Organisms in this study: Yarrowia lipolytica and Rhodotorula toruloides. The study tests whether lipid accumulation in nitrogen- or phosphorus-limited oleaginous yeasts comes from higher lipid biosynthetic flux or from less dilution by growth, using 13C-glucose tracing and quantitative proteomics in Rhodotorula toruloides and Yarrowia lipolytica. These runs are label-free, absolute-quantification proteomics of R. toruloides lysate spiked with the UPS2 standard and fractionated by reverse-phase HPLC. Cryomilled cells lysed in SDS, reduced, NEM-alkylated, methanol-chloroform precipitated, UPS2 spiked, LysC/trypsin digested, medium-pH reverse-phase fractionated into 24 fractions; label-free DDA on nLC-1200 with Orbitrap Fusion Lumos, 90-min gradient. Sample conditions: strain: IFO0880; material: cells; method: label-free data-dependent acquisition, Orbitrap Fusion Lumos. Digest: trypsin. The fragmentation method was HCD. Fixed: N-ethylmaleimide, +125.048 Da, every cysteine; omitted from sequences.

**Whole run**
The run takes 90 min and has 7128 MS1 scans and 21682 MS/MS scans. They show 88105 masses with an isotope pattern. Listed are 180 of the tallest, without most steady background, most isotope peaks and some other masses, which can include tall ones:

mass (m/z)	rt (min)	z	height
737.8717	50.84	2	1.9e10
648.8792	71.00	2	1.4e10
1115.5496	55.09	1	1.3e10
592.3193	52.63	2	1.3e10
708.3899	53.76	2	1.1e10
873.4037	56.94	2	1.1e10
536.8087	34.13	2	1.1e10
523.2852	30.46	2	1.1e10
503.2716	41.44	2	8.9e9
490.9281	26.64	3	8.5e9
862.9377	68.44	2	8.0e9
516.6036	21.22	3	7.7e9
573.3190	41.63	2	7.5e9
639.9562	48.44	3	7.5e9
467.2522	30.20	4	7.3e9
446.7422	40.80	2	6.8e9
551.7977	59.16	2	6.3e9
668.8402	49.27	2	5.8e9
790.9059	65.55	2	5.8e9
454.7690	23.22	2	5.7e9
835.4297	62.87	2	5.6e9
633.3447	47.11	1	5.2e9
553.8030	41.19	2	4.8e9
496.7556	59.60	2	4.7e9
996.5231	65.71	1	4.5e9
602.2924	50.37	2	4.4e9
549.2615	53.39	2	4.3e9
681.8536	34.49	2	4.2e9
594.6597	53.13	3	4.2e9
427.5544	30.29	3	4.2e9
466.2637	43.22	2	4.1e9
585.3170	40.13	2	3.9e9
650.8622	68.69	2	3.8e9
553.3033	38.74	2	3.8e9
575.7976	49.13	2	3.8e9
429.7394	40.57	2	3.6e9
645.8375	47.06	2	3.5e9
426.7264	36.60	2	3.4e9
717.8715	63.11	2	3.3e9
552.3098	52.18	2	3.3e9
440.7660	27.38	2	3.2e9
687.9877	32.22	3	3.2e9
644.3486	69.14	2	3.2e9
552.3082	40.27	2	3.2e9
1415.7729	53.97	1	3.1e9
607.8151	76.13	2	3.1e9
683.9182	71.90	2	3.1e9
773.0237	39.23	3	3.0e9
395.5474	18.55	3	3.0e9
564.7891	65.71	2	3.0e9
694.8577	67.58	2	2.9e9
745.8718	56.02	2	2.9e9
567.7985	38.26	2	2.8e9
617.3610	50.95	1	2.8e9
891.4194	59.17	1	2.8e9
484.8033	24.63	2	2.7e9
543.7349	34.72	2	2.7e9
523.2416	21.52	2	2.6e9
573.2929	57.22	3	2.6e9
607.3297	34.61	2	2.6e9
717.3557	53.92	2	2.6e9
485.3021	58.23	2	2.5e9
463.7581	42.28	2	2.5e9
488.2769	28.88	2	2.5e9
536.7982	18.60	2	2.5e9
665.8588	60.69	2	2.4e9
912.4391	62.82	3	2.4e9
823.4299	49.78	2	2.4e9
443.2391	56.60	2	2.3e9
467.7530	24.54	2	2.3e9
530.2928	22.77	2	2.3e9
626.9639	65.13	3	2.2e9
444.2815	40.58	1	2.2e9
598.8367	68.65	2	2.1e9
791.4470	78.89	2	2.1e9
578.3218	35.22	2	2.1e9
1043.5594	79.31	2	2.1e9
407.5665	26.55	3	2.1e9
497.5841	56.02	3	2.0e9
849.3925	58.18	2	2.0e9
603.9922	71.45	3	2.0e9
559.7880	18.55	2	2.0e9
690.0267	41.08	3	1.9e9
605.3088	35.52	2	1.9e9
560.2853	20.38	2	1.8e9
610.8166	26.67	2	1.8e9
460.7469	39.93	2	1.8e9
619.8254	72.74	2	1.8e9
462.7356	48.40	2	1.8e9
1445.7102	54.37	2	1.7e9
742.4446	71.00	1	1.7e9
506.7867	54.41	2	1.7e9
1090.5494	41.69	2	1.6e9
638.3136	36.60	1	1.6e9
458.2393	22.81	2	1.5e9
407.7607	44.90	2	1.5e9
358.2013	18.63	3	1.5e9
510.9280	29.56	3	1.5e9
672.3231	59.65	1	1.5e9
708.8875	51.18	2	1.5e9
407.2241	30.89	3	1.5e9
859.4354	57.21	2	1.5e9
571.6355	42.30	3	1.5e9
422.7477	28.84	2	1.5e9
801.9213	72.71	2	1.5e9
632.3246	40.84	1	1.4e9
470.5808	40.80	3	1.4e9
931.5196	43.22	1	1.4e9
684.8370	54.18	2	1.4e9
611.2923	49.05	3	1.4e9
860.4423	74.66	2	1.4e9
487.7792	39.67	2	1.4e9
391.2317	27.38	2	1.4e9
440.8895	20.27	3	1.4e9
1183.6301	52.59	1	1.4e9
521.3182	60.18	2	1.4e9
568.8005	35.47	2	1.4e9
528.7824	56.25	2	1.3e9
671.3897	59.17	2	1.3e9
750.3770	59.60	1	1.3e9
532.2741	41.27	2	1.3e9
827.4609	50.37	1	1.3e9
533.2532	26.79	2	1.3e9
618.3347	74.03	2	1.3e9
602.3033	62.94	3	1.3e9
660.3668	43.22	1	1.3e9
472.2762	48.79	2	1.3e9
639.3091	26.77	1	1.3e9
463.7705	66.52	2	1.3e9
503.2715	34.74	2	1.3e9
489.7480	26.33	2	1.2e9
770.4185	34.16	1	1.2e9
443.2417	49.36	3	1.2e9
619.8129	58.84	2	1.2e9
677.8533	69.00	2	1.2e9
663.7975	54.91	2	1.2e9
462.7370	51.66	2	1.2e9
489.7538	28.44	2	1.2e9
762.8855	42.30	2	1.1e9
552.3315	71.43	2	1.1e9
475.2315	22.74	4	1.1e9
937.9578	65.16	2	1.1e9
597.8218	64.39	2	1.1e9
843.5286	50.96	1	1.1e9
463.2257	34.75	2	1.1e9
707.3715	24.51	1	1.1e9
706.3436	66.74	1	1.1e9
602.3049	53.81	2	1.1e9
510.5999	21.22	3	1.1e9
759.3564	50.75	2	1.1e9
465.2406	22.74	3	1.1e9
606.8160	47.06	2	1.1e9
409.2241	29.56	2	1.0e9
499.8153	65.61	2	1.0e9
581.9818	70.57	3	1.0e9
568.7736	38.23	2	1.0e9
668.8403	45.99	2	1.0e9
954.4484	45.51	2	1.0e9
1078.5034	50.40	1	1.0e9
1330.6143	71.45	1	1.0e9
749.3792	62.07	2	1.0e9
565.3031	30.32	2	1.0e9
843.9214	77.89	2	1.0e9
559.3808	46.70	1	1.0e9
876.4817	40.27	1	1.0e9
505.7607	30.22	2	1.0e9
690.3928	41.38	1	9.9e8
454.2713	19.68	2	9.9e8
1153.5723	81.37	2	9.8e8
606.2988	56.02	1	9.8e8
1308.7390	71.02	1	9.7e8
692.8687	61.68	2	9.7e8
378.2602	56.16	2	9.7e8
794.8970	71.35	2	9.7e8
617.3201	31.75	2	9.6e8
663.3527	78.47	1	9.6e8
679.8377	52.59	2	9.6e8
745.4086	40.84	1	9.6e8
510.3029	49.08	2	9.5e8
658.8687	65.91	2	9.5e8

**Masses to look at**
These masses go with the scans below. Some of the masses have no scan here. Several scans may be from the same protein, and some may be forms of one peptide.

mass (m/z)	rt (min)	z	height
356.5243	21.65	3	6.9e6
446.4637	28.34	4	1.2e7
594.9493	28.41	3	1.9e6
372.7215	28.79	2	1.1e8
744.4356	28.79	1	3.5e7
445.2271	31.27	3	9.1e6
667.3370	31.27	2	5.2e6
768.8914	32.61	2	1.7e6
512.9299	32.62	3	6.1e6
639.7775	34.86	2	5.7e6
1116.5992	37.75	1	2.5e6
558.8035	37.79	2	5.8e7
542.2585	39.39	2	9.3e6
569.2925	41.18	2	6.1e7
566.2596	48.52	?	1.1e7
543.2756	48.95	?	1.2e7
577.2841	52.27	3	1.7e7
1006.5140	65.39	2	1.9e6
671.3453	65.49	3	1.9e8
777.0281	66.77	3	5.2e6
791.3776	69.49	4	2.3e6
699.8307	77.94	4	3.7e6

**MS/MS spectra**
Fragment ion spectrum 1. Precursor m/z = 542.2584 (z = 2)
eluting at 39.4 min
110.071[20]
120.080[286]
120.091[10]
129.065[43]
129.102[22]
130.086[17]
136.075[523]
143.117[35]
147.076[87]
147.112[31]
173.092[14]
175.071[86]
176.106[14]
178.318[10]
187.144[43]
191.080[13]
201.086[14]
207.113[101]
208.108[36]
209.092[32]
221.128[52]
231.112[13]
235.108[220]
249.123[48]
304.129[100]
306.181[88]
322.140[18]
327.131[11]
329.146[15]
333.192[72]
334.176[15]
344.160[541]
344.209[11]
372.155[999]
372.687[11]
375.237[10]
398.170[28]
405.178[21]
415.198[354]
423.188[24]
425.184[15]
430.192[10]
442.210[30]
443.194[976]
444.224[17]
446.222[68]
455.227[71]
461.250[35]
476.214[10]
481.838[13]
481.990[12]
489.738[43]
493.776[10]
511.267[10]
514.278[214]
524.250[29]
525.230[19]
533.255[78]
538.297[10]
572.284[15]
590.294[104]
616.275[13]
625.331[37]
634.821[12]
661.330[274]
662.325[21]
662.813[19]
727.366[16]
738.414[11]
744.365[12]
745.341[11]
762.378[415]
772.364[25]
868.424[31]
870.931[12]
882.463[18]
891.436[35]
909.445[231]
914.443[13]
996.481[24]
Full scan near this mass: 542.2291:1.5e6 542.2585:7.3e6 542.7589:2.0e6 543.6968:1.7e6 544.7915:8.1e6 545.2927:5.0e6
Peptide call: SSFTAEQWK
Estimated probability: 0.99
Source protein: Proteophosphoglycan ppg4 (AAT19DRAFT_11672, A0A2S9ZW92)
Assignments:
120.080	immonium F
129.102	y(1)-H2O
130.086	y(1)-NH3
147.076	a(2)
147.112	y(1)
175.071	b(2)
304.129	b(3)-H2O
322.140	b(3)
329.146	internal-AEQ
333.192	y(2)
372.687	y(6)-H2O++
405.178	b(4)-H2O
423.188	b(4)
430.192	internal-TAEQ
444.224	y(3)-NH3
446.222	y(7)-H2O++
455.227	y(7)++
461.250	y(3)
476.214	b(5)-H2O
489.738	y(8)-H2O++
533.255	precursor-H2O++
572.284	y(4)-H2O
590.294	y(4)
661.330	y(5)
744.365	y(6)-H2O
762.378	y(6)
891.436	y(7)-H2O
909.445	y(7)
996.481	y(8)

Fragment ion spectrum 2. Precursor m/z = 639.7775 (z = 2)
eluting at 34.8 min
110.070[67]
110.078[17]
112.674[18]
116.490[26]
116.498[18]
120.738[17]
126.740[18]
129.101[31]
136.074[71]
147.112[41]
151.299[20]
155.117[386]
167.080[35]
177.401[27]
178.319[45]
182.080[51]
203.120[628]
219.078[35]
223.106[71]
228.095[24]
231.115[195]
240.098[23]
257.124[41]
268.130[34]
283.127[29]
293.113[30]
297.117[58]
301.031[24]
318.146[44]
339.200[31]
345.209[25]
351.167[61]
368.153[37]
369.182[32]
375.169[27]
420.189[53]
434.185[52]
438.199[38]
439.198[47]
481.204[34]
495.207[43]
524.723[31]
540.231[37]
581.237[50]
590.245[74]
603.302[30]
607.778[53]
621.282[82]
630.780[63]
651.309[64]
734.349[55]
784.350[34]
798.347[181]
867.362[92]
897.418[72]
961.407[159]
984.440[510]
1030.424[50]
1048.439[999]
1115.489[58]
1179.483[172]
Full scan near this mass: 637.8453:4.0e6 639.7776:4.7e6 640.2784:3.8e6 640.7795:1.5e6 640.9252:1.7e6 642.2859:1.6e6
Peptide call: VMSYM[Oxidation]RPSEY
Estimated probability: 0.99
Source protein: BY PROTMAP: gi|472580641|gb|EMS18425.1| NADH:ubiquinone oxidoreductase 21kD subunit [Rhodosporidium toruloides NP11] gi|647397128|emb|CDR39920.1| RHTO0S04e12024g1_1 [Rhodosporidium toruloides] (FGENESH: predicted gene_8.473, A0A0K3CJC5)
Assignments:
136.074	immonium Y
182.080	y(1)
203.120	a(2)
219.078	internal-MS
231.115	b(2)
293.113	y(2)-H2O
318.146	b(3)
481.204	b(4)
495.207	y(4)
524.723	y(8)++
540.231	b(9)-H2O++
581.237	y(9)-H2O++
590.245	y(9)++
607.778	precursor-CH4SO++
630.780	precursor-H2O++
651.309	y(5)
734.349	y(6)-CH4SO
784.350	b(6)
798.347	y(6)
961.407	y(7)
984.440	y(8)-CH4SO
1030.424	y(8)-H2O
1048.439	y(8)
1115.489	y(9)-CH4SO
1179.483	y(9)

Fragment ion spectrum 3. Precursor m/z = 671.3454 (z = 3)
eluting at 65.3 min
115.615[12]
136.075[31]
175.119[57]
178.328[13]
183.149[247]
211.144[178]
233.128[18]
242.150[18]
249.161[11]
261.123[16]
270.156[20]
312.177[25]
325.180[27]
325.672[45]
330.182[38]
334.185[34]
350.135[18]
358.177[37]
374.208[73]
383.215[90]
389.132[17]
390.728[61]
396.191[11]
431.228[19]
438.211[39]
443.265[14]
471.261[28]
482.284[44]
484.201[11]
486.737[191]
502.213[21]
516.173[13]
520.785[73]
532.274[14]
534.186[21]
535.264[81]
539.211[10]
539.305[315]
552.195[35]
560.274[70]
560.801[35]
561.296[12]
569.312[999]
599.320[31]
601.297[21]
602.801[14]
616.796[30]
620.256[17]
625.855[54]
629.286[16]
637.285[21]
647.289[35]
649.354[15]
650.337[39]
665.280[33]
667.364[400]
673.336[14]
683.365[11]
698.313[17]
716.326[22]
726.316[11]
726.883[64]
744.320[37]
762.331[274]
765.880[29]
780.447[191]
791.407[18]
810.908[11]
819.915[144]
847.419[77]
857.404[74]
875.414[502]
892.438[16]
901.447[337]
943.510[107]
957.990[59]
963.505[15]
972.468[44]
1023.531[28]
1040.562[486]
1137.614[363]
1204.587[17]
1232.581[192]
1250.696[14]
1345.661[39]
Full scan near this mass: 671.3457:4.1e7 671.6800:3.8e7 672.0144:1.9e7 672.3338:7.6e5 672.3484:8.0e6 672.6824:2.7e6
Peptide call: PLYGESDLPPYIQGVAHR
Estimated probability: 0.99
Source protein: BY PROTMAP: gi|472580641|gb|EMS18425.1| NADH:ubiquinone oxidoreductase 21kD subunit [Rhodosporidium toruloides NP11] gi|647397128|emb|CDR39920.1| RHTO0S04e12024g1_1 [Rhodosporidium toruloides] (FGENESH: predicted gene_8.473, A0A0K3CJC5)
Assignments:
136.075	immonium Y
175.119	y(1)
183.149	a(2)
211.144	b(2)
233.128	internal-PY-CO
242.150	internal-IQ
261.123	internal-PY
270.156	y(5)++
312.177	y(2)
325.672	y(6)-NH3++
334.185	y(6)++
350.135	internal-YGE
358.177	internal-PPY
374.208	b(3)
383.215	y(3)
389.132	internal-GESD
390.728	y(7)++
431.228	b(4)
471.261	internal-LPPY
482.284	y(4)
520.785	y(9)++
532.274	a(5)
539.305	y(5)
560.274	b(5)
560.801	y(10)-NH3++
569.312	y(10)++
599.320	internal-PPYIQ
601.297	y(16)+++
625.855	y(11)++
650.337	y(6)-NH3
667.364	y(6)
683.365	y(12)++
726.883	y(13)++
744.320	b(7)-H2O
762.331	b(7)
780.447	y(7)
791.407	y(14)++
810.908	y(15)-H2O++
819.915	y(15)++
847.419	a(8)
857.404	b(8)-H2O
875.414	b(8)
892.438	y(16)-H2O++
901.447	y(16)++
943.510	y(8)
957.990	y(17)++
972.468	b(9)
1023.531	y(9)-NH3
1040.562	y(9)
1137.614	y(10)
1204.587	a(11)
1232.581	b(11)
1250.696	y(11)
1345.661	b(12)

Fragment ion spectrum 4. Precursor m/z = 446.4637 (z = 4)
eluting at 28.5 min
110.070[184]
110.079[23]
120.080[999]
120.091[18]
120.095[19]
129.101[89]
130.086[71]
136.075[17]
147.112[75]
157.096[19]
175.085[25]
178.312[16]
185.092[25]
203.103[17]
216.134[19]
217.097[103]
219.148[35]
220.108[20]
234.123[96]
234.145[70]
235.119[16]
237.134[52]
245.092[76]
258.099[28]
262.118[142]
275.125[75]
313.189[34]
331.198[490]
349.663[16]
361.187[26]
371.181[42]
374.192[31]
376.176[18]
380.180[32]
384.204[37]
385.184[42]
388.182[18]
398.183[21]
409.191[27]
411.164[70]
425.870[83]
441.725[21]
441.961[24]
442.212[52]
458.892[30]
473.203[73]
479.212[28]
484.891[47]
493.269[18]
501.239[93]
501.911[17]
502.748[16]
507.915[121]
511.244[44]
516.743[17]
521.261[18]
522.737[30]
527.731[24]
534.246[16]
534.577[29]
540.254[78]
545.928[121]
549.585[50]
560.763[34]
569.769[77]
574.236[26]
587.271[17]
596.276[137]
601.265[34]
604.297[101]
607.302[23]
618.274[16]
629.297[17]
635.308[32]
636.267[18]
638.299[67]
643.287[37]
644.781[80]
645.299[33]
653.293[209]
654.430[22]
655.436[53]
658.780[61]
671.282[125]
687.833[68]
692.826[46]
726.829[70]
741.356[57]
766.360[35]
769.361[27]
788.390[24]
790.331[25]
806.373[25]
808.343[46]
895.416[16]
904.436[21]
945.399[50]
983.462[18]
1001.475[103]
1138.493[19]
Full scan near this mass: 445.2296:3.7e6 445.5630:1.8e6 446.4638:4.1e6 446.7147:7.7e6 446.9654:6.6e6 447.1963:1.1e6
Peptide call: FNFVHHPYHGTDPSK
Estimated probability: 0.99
Source protein: BY PROTMAP: gi|472580641|gb|EMS18425.1| NADH:ubiquinone oxidoreductase 21kD subunit [Rhodosporidium toruloides NP11] gi|647397128|emb|CDR39920.1| RHTO0S04e12024g1_1 [Rhodosporidium toruloides] (FGENESH: predicted gene_8.473, A0A0K3CJC5)
Assignments:
110.070	immonium H
120.080	immonium F
129.101	y(1)-H2O
130.086	y(1)-NH3
136.075	immonium Y
147.112	y(1)
157.096	y(3)-H2O++
185.092	internal-PS
216.134	y(2)-H2O
234.123	a(2)
234.145	y(2)
235.119	internal-HP
237.134	internal-VH
245.092	b(2)-NH3
262.118	b(2)
275.125	internal-HH
313.189	y(3)-H2O
331.198	y(3)
361.187	internal-NFV
371.181	y(7)++
374.192	internal-VHH
380.180	y(10)+++
384.204	internal-FVH
398.183	internal-HPY
409.191	b(3)
411.164	internal-HGTD
425.870	y(11)+++
441.961	precursor-H2O++++
442.212	precursor-NH3++++
458.892	y(12)+++
484.891	b(12)+++
501.239	y(9)++
507.915	y(13)+++
521.261	internal-FVHH
545.928	y(14)+++
560.763	y(10)-H2O++
569.769	y(10)++
587.271	y(6)-NH3
604.297	y(6)
629.297	y(11)-H2O++
638.299	y(11)++
671.282	internal-PYHGTD
687.833	y(12)++
726.829	b(12)++
741.356	y(7)
766.360	b(13)-H2O++
983.462	y(9)-H2O
1001.475	y(9)

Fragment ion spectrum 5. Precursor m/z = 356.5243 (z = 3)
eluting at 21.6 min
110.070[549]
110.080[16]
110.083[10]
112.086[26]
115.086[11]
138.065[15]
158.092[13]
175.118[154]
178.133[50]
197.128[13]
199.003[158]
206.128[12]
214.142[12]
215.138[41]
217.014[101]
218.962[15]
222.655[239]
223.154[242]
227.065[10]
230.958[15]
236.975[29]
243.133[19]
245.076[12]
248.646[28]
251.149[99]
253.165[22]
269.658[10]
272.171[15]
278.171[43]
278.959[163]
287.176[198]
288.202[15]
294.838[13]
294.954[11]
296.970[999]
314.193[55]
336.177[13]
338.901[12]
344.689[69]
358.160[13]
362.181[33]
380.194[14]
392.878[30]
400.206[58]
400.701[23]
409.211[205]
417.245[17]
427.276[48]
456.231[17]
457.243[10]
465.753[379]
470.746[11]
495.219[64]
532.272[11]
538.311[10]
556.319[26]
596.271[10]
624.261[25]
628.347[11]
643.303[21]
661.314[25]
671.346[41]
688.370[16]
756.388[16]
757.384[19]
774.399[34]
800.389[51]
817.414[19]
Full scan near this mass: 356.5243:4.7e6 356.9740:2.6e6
Peptide call: HIEDELRR
Estimated probability: 0.99
Source protein: RHTO0S01e09186g1_1 (RHTO0S_01e09186g, A0A061AMD7)
Assignments:
110.070	immonium H
112.086	immonium R-NH3
158.092	y(1)-NH3
175.118	y(1)
214.142	y(3)-NH3++
215.138	internal-IE-CO
222.655	y(3)++
223.154	a(2)
227.065	internal-ED-H2O
243.133	internal-IE
245.076	internal-ED
251.149	b(2)
278.171	y(4)-H2O++
287.176	y(4)++
314.193	y(2)-NH3
336.177	y(5)-NH3++
344.689	y(5)++
358.160	internal-IED
362.181	b(3)-H2O
380.194	b(3)
400.206	y(6)-H2O++
400.701	y(6)-NH3++
409.211	y(6)++
427.276	y(3)-NH3
457.243	y(7)-NH3++
465.753	y(7)++
495.219	b(4)
556.319	y(4)-NH3
624.261	b(5)
671.346	y(5)-NH3
688.370	y(5)
800.389	y(6)-NH3
817.414	y(6)

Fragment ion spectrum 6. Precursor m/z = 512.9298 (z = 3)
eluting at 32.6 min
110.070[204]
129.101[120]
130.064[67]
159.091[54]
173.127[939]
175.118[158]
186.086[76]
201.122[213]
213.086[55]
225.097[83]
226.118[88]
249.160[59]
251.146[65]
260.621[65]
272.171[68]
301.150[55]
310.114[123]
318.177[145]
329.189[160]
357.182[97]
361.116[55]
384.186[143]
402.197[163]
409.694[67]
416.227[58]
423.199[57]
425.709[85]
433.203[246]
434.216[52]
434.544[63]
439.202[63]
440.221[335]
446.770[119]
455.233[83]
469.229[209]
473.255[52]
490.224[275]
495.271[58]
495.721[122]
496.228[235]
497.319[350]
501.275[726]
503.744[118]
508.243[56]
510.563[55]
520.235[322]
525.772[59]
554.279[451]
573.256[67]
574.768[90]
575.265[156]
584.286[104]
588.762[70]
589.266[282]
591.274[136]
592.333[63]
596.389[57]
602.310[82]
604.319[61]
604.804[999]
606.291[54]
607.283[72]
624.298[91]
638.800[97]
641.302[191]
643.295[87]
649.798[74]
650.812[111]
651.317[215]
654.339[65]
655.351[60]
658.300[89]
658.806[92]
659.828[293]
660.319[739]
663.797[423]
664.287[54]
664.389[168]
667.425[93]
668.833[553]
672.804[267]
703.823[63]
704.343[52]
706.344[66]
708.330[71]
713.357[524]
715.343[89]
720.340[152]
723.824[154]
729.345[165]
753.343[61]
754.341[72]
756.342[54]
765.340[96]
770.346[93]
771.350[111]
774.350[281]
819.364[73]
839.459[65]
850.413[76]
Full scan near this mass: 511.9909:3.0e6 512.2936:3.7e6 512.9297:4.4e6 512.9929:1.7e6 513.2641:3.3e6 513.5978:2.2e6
Peptide call: SLQTGLSHPDPATGR
Estimated probability: 0.99
Source protein: BY PROTMAP: gi|647394802|emb|CDR36036.1| RHTO0S01e12772g1_1 [Rhodosporidium toruloides] (FGENESH: predicted gene_2.339, A0A0K3C6M6)
Assignments:
110.070	immonium H
173.127	a(2)
175.118	y(1)
201.122	b(2)
213.086	internal-PD
225.097	internal-SH
251.146	y(5)++
357.182	y(7)++
425.709	y(8)++
469.229	y(9)++
501.275	y(5)
525.772	y(10)++
554.279	y(11)++
604.804	y(12)++
659.828	y(13)-H2O++
660.319	y(13)-NH3++
668.833	y(13)++
713.357	y(7)
850.413	y(8)

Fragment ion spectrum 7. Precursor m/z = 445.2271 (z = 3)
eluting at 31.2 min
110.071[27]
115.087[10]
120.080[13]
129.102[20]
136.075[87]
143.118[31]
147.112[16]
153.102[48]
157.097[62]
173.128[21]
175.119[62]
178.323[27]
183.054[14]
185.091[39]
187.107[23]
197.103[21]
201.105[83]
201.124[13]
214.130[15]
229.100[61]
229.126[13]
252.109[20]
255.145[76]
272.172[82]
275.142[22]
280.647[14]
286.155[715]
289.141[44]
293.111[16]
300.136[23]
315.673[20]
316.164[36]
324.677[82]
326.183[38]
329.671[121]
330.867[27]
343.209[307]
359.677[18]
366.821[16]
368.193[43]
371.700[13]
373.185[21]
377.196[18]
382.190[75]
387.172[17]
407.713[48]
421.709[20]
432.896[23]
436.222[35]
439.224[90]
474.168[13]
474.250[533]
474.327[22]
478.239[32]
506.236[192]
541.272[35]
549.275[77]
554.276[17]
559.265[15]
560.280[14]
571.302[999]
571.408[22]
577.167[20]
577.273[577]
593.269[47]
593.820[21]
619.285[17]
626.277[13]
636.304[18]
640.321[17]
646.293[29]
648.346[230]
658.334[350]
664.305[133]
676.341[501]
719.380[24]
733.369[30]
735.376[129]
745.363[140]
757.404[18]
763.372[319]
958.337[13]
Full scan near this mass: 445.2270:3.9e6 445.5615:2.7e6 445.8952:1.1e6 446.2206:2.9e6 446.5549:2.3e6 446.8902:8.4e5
Peptide call: GRYEAVSPMAPR
Estimated probability: 0.99
Source protein: Uncharacterized protein (FGENESH: predicted gene_14.248, A0A0K3CQ82)
Assignments:
136.075	immonium Y
157.097	internal-SP-CO
175.119	y(1)
185.091	internal-SP
187.107	internal-VS
197.103	b(2)-NH3
201.105	internal-PM-CO
214.130	b(2)
229.100	internal-PM
255.145	y(2)-NH3
272.172	y(2)
286.155	y(5)++
289.141	b(5)++
293.111	internal-YE
300.136	internal-PMA
326.183	y(3)-NH3
329.671	y(6)++
343.209	y(3)
373.185	b(7)-H2O++
377.196	b(3)
382.190	b(7)++
387.172	internal-SPMA
421.709	b(8)-H2O++
439.224	precursor-H2O+++
474.250	y(4)
478.239	a(4)
506.236	b(4)
549.275	a(5)
554.276	y(5)-NH3
559.265	b(5)-H2O
571.302	y(5)
577.273	b(5)
640.321	y(6)-H2O
648.346	a(6)
658.334	y(6)
676.341	b(6)
735.376	a(7)
745.363	b(7)-H2O
757.404	y(7)
763.372	b(7)

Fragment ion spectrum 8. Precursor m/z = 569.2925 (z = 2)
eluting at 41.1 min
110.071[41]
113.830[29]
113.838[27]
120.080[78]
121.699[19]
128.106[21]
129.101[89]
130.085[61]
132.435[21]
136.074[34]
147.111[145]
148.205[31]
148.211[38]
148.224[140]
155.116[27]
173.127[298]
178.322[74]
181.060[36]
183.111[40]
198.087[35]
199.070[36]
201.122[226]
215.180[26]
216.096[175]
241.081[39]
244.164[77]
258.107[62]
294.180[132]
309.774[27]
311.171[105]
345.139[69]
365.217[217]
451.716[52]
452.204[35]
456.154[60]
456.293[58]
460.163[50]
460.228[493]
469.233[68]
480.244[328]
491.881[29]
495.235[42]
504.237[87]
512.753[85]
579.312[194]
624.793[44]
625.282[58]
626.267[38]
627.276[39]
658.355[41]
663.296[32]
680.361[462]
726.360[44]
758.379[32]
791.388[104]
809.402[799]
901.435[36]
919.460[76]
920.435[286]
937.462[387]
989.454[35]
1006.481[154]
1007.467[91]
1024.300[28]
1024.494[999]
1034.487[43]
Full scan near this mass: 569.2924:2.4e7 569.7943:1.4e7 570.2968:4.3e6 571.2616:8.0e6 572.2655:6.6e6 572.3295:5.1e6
Peptide call: ISQETVDAFK
Estimated probability: 0.99
Source protein: Uncharacterized protein (FGENESH: predicted gene_14.248, A0A0K3CQ82)
Assignments:
120.080	immonium F
129.101	y(1)-H2O
130.085	y(1)-NH3
147.111	y(1)
173.127	a(2)
183.111	b(2)-H2O
198.087	internal-SQ-H2O
201.122	b(2)
216.096	internal-SQ
258.107	internal-QE
294.180	y(2)
311.171	b(3)-H2O
345.139	internal-SQE
365.217	y(3)
460.228	y(8)-H2O++
469.233	y(8)++
480.244	y(4)
504.237	y(9)-NH3++
512.753	y(9)++
579.312	y(5)
680.361	y(6)
791.388	y(7)-H2O
809.402	y(7)
920.435	y(8)-NH3
937.462	y(8)
1006.481	y(9)-H2O
1007.467	y(9)-NH3
1024.494	y(9)

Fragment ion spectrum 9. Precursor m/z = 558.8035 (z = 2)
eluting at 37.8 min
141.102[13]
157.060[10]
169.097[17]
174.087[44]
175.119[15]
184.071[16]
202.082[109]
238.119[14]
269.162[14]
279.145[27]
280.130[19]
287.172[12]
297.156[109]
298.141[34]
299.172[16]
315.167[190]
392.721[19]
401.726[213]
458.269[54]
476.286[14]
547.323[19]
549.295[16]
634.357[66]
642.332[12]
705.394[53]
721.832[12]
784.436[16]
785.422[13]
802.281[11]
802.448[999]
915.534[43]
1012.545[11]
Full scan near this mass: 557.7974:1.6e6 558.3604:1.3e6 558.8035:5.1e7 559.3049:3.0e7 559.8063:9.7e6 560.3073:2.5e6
Peptide call: NSLPASATSLR
Estimated probability: 0.99
Source protein: Proteophosphoglycan ppg4 (AAT19DRAFT_11672, A0A2S9ZW92)
Assignments:
141.102	internal-PA-CO
169.097	internal-PA
174.087	a(2)
175.119	y(1)
184.071	b(2)-H2O
202.082	b(2)
287.172	a(3)
297.156	b(3)-H2O
298.141	b(3)-NH3
315.167	b(3)
392.721	y(8)-H2O++
401.726	y(8)++
458.269	y(9)++
476.286	y(4)
547.323	y(5)
634.357	y(6)
705.394	y(7)
784.436	y(8)-H2O
785.422	y(8)-NH3
802.448	y(8)
915.534	y(9)

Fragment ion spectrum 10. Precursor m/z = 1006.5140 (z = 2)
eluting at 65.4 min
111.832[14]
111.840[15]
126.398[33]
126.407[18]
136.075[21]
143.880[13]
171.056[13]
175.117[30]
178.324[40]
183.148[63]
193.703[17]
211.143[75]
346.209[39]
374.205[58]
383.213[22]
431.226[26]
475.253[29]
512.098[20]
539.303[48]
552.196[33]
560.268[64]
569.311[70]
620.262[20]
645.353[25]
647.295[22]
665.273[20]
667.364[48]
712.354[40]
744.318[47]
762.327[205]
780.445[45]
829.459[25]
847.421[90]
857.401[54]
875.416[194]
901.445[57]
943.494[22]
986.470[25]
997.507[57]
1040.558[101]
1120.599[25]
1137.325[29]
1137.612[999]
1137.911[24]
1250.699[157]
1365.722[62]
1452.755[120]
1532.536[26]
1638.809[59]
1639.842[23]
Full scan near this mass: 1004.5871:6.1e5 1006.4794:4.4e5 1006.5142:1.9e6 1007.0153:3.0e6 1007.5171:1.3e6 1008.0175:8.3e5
The same neutral mass as scan 3, in a different charge state and at about the same time. Shared peaks include scan 3's y(6), y(7), y(8), y(9), y(10), y(10)++, y(11) and y(16)++.
Peptide call: PLYGESDLPPYIQGVAHR
Estimated probability: 0.99
Source protein: BY PROTMAP: gi|472580641|gb|EMS18425.1| NADH:ubiquinone oxidoreductase 21kD subunit [Rhodosporidium toruloides NP11] gi|647397128|emb|CDR39920.1| RHTO0S04e12024g1_1 [Rhodosporidium toruloides] (FGENESH: predicted gene_8.473, A0A0K3CJC5)
Assignments:
136.075	immonium Y
175.117	y(1)
183.148	a(2)
211.143	b(2)
346.209	a(3)
374.205	b(3)
383.213	y(3)
431.226	b(4)
539.303	y(5)
560.268	b(5)
569.311	y(10)++
647.295	b(6)
667.364	y(6)
744.318	b(7)-H2O
762.327	b(7)
780.445	y(7)
847.421	a(8)
857.401	b(8)-H2O
875.416	b(8)
901.445	y(16)++
943.494	y(8)
997.507	precursor-H2O++
1040.558	y(9)
1120.599	y(10)-NH3
1137.612	y(10)
1250.699	y(11)
1365.722	y(12)
1452.755	y(13)
1638.809	y(15)

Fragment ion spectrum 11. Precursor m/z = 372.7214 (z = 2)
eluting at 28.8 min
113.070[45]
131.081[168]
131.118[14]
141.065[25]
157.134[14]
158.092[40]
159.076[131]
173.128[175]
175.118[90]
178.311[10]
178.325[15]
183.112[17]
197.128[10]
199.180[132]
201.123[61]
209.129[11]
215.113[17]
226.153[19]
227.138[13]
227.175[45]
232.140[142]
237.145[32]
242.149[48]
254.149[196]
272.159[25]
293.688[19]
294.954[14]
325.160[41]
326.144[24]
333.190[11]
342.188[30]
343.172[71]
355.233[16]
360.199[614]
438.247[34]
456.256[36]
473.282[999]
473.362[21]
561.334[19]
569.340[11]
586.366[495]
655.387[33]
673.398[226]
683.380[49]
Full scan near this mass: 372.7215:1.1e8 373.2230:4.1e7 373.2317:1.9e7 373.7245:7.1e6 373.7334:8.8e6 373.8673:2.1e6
Peptide call: ASLLQGR
Estimated probability: 0.85
Other possibilities: ASILQGR - 0.10
Source protein: Proteophosphoglycan ppg4 (AAT19DRAFT_11672, A0A2S9ZW92)
Assignments for the leading candidate:
131.081	a(2)
141.065	b(2)-H2O
158.092	y(1)-NH3
159.076	b(2)
173.128	internal-SL-CO
175.118	y(1)
183.112	internal-SL-H2O
199.180	internal-LL-CO
201.123	internal-SL
215.113	y(2)-NH3
227.175	internal-LL
232.140	y(2)
237.145	y(4)++
242.149	internal-LQ
254.149	b(3)-H2O
272.159	b(3)
293.688	y(5)++
342.188	y(3)-H2O
343.172	y(3)-NH3
355.233	internal-LLQ
360.199	y(3)
456.256	y(4)-NH3
473.282	y(4)
569.340	y(5)-NH3
586.366	y(5)
655.387	y(6)-H2O
673.398	y(6)

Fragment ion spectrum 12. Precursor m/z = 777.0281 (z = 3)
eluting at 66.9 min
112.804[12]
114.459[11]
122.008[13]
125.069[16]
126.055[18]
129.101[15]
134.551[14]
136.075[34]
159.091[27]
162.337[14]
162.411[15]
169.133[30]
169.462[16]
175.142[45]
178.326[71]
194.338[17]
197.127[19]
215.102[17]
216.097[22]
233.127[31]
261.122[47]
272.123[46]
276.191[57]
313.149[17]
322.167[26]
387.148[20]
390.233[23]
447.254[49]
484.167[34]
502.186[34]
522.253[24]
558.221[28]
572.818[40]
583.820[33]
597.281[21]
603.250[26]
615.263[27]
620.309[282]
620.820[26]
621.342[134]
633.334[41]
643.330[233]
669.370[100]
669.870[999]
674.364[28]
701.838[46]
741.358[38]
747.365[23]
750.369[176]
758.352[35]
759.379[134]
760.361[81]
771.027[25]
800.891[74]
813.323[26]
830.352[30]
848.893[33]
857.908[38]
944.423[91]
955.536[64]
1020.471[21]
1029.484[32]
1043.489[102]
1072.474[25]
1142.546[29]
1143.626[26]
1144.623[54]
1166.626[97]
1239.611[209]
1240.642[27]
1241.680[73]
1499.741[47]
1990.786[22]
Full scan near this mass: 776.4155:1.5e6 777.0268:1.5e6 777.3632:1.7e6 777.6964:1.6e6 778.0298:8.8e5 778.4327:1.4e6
Peptide call: DGVN[Deamidated]DLNTPYPVVDADPHFSR
Estimated probability: 0.99
Source protein: BY PROTMAP: gi|472580641|gb|EMS18425.1| NADH:ubiquinone oxidoreductase 21kD subunit [Rhodosporidium toruloides NP11] gi|647397128|emb|CDR39920.1| RHTO0S04e12024g1_1 [Rhodosporidium toruloides] (FGENESH: predicted gene_8.473, A0A0K3CJC5)
Assignments:
136.075	immonium Y
169.133	internal-PV-CO
197.127	internal-PV
215.102	internal-VN[Deamidated]
216.097	internal-NT
233.127	internal-PY-CO
261.122	internal-PY
272.123	b(3)
313.149	internal-NTP
322.167	y(5)++
387.148	b(4)
484.167	b(5)-H2O
502.186	b(5)
522.253	y(9)++
615.263	b(6)
620.309	y(11)++
643.330	y(5)
701.838	y(12)++
741.358	y(13)-H2O++
750.369	y(13)++
758.352	y(6)
771.027	precursor-H2O+++
800.891	y(14)++
813.323	b(8)-NH3
830.352	b(8)
848.893	y(15)-H2O++
857.908	y(15)++
944.423	y(8)
1020.471	y(18)-H2O++
1029.484	y(18)++
1043.489	y(9)
1072.474	b(10)-H2O
1142.546	y(10)
1239.611	y(11)
1499.741	y(13)

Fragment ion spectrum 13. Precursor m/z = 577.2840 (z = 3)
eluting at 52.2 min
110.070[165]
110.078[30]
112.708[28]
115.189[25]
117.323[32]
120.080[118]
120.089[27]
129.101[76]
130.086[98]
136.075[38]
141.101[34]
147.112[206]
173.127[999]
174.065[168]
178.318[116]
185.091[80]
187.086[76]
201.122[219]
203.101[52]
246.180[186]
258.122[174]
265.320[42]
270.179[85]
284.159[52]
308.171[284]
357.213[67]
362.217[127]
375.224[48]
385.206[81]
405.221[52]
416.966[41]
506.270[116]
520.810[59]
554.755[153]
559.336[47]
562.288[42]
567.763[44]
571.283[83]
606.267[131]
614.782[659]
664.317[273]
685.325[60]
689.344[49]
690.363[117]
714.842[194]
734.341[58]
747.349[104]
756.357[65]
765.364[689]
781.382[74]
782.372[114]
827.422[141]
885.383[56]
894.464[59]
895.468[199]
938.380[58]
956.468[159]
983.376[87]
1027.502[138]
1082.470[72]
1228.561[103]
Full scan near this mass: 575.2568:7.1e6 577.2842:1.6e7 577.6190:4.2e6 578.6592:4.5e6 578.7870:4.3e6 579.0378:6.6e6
Peptide call: no confident match

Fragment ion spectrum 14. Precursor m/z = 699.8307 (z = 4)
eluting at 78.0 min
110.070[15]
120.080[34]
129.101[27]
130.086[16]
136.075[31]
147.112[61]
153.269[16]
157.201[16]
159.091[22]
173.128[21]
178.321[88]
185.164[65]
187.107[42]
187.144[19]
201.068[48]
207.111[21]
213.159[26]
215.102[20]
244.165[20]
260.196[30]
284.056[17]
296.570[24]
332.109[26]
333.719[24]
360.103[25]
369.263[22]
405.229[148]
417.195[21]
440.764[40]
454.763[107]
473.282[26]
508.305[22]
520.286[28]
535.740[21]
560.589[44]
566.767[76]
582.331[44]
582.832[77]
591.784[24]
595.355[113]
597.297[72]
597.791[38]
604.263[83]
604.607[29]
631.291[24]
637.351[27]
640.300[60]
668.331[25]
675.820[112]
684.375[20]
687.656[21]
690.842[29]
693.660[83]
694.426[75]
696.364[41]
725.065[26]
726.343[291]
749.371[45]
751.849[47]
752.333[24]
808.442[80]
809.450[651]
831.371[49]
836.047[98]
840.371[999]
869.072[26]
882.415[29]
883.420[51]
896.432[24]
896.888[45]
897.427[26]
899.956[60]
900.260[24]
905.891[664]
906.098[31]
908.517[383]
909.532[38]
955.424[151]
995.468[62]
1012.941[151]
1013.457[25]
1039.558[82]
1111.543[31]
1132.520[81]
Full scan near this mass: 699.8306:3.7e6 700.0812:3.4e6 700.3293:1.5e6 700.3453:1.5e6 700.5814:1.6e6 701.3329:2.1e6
Peptide call: unknown

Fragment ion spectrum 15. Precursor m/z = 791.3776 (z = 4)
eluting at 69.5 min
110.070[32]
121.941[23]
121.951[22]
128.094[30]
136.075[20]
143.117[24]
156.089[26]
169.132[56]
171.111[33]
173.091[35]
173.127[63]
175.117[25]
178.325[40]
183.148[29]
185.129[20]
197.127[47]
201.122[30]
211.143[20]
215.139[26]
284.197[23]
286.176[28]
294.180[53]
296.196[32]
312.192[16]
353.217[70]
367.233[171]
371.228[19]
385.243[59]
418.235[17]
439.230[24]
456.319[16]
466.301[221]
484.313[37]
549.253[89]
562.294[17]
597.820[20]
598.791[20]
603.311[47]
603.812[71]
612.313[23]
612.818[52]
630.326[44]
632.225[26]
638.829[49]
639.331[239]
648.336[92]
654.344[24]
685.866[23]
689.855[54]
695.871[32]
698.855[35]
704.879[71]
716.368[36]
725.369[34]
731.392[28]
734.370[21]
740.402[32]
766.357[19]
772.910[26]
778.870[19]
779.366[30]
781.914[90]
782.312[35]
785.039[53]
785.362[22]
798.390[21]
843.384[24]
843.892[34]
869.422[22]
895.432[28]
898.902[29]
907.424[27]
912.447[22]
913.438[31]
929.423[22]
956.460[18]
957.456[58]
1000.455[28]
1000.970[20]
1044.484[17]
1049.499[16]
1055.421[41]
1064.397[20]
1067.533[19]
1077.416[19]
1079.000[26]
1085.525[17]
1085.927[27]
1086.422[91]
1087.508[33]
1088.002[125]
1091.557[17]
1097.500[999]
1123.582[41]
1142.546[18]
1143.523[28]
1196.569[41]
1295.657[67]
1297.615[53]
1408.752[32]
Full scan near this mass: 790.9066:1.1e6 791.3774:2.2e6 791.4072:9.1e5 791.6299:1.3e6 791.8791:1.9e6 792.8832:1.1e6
Peptide call: none found

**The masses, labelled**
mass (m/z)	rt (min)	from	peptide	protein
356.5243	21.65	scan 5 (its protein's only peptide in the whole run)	HIEDELRR	RHTO0S01e09186g1_1 (A0A061AMD7) (rests on one peptide)
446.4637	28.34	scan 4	FNFVHHPYHGTDPSK	BY PROTMAP: gi|472580641|gb|EMS18425.1| NADH:ubiquinone oxidoreductase 21kD subunit [Rhodosporidium toruloides NP11] gi|647397128|emb|CDR39920.1| RHTO0S04e12024g1_1 [Rhodosporidium toruloides] (A0A0K3CJC5)
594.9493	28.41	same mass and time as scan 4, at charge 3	FNFVHHPYHGTDPSK	BY PROTMAP: gi|472580641|gb|EMS18425.1| NADH:ubiquinone oxidoreductase 21kD subunit [Rhodosporidium toruloides NP11] gi|647397128|emb|CDR39920.1| RHTO0S04e12024g1_1 [Rhodosporidium toruloides] (A0A0K3CJC5)
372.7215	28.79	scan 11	ASLLQGR	Proteophosphoglycan ppg4 (A0A2S9ZW92)
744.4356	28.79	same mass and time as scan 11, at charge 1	ASLLQGR	Proteophosphoglycan ppg4 (A0A2S9ZW92)
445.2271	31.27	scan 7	GRYEAVSPMAPR	Uncharacterized protein (A0A0K3CQ82)
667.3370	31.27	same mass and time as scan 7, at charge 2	GRYEAVSPMAPR	Uncharacterized protein (A0A0K3CQ82)
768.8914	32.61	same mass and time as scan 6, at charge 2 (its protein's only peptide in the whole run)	SLQTGLSHPDPATGR	BY PROTMAP: gi|647394802|emb|CDR36036.1| RHTO0S01e12772g1_1 [Rhodosporidium toruloides] (A0A0K3C6M6) (rests on one peptide)
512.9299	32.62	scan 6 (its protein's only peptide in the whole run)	SLQTGLSHPDPATGR	BY PROTMAP: gi|647394802|emb|CDR36036.1| RHTO0S01e12772g1_1 [Rhodosporidium toruloides] (A0A0K3C6M6) (rests on one peptide)
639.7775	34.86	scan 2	VMSYM[Oxidation]RPSEY	BY PROTMAP: gi|472580641|gb|EMS18425.1| NADH:ubiquinone oxidoreductase 21kD subunit [Rhodosporidium toruloides NP11] gi|647397128|emb|CDR39920.1| RHTO0S04e12024g1_1 [Rhodosporidium toruloides] (A0A0K3CJC5)
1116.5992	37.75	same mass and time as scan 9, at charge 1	NSLPASATSLR	Proteophosphoglycan ppg4 (A0A2S9ZW92)
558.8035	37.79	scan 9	NSLPASATSLR	Proteophosphoglycan ppg4 (A0A2S9ZW92)
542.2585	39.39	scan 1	SSFTAEQWK	Proteophosphoglycan ppg4 (A0A2S9ZW92)
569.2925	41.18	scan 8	ISQETVDAFK	Uncharacterized protein (A0A0K3CQ82)
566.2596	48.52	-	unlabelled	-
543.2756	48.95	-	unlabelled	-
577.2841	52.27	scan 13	unlabelled	-
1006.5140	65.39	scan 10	PLYGESDLPPYIQGVAHR	BY PROTMAP: gi|472580641|gb|EMS18425.1| NADH:ubiquinone oxidoreductase 21kD subunit [Rhodosporidium toruloides NP11] gi|647397128|emb|CDR39920.1| RHTO0S04e12024g1_1 [Rhodosporidium toruloides] (A0A0K3CJC5)
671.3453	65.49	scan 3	PLYGESDLPPYIQGVAHR	BY PROTMAP: gi|472580641|gb|EMS18425.1| NADH:ubiquinone oxidoreductase 21kD subunit [Rhodosporidium toruloides NP11] gi|647397128|emb|CDR39920.1| RHTO0S04e12024g1_1 [Rhodosporidium toruloides] (A0A0K3CJC5)
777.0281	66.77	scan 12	DGVN[Deamidated]DLNTPYPVVDADPHFSR	BY PROTMAP: gi|472580641|gb|EMS18425.1| NADH:ubiquinone oxidoreductase 21kD subunit [Rhodosporidium toruloides NP11] gi|647397128|emb|CDR39920.1| RHTO0S04e12024g1_1 [Rhodosporidium toruloides] (A0A0K3CJC5)
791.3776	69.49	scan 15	unlabelled	-
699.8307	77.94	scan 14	unlabelled	-

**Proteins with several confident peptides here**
- Scans 1, 9 and 11: 3 peptides of Proteophosphoglycan ppg4 (AAT19DRAFT_11672, A0A2S9ZW92). These scans cover residues 178-188, 393-399 and 417-425 of its 465 residues.
- Scans 2, 3, 4, 10 and 12: 4 peptides of BY PROTMAP: gi|472580641|gb|EMS18425.1| NADH:ubiquinone oxidoreductase 21kD subunit [Rhodosporidium toruloides NP11] gi|647397128|emb|CDR39920.1| RHTO0S04e12024g1_1 [Rhodosporidium toruloides] (FGENESH: predicted gene_8.473, A0A0K3CJC5). These scans cover residues 5-35, 118-135 and 150-164 of its 169 residues.
- Scans 7 and 8: 2 peptides of Uncharacterized protein (FGENESH: predicted gene_14.248, A0A0K3CQ82). These scans cover residues 121-132 and 494-503 of its 607 residues.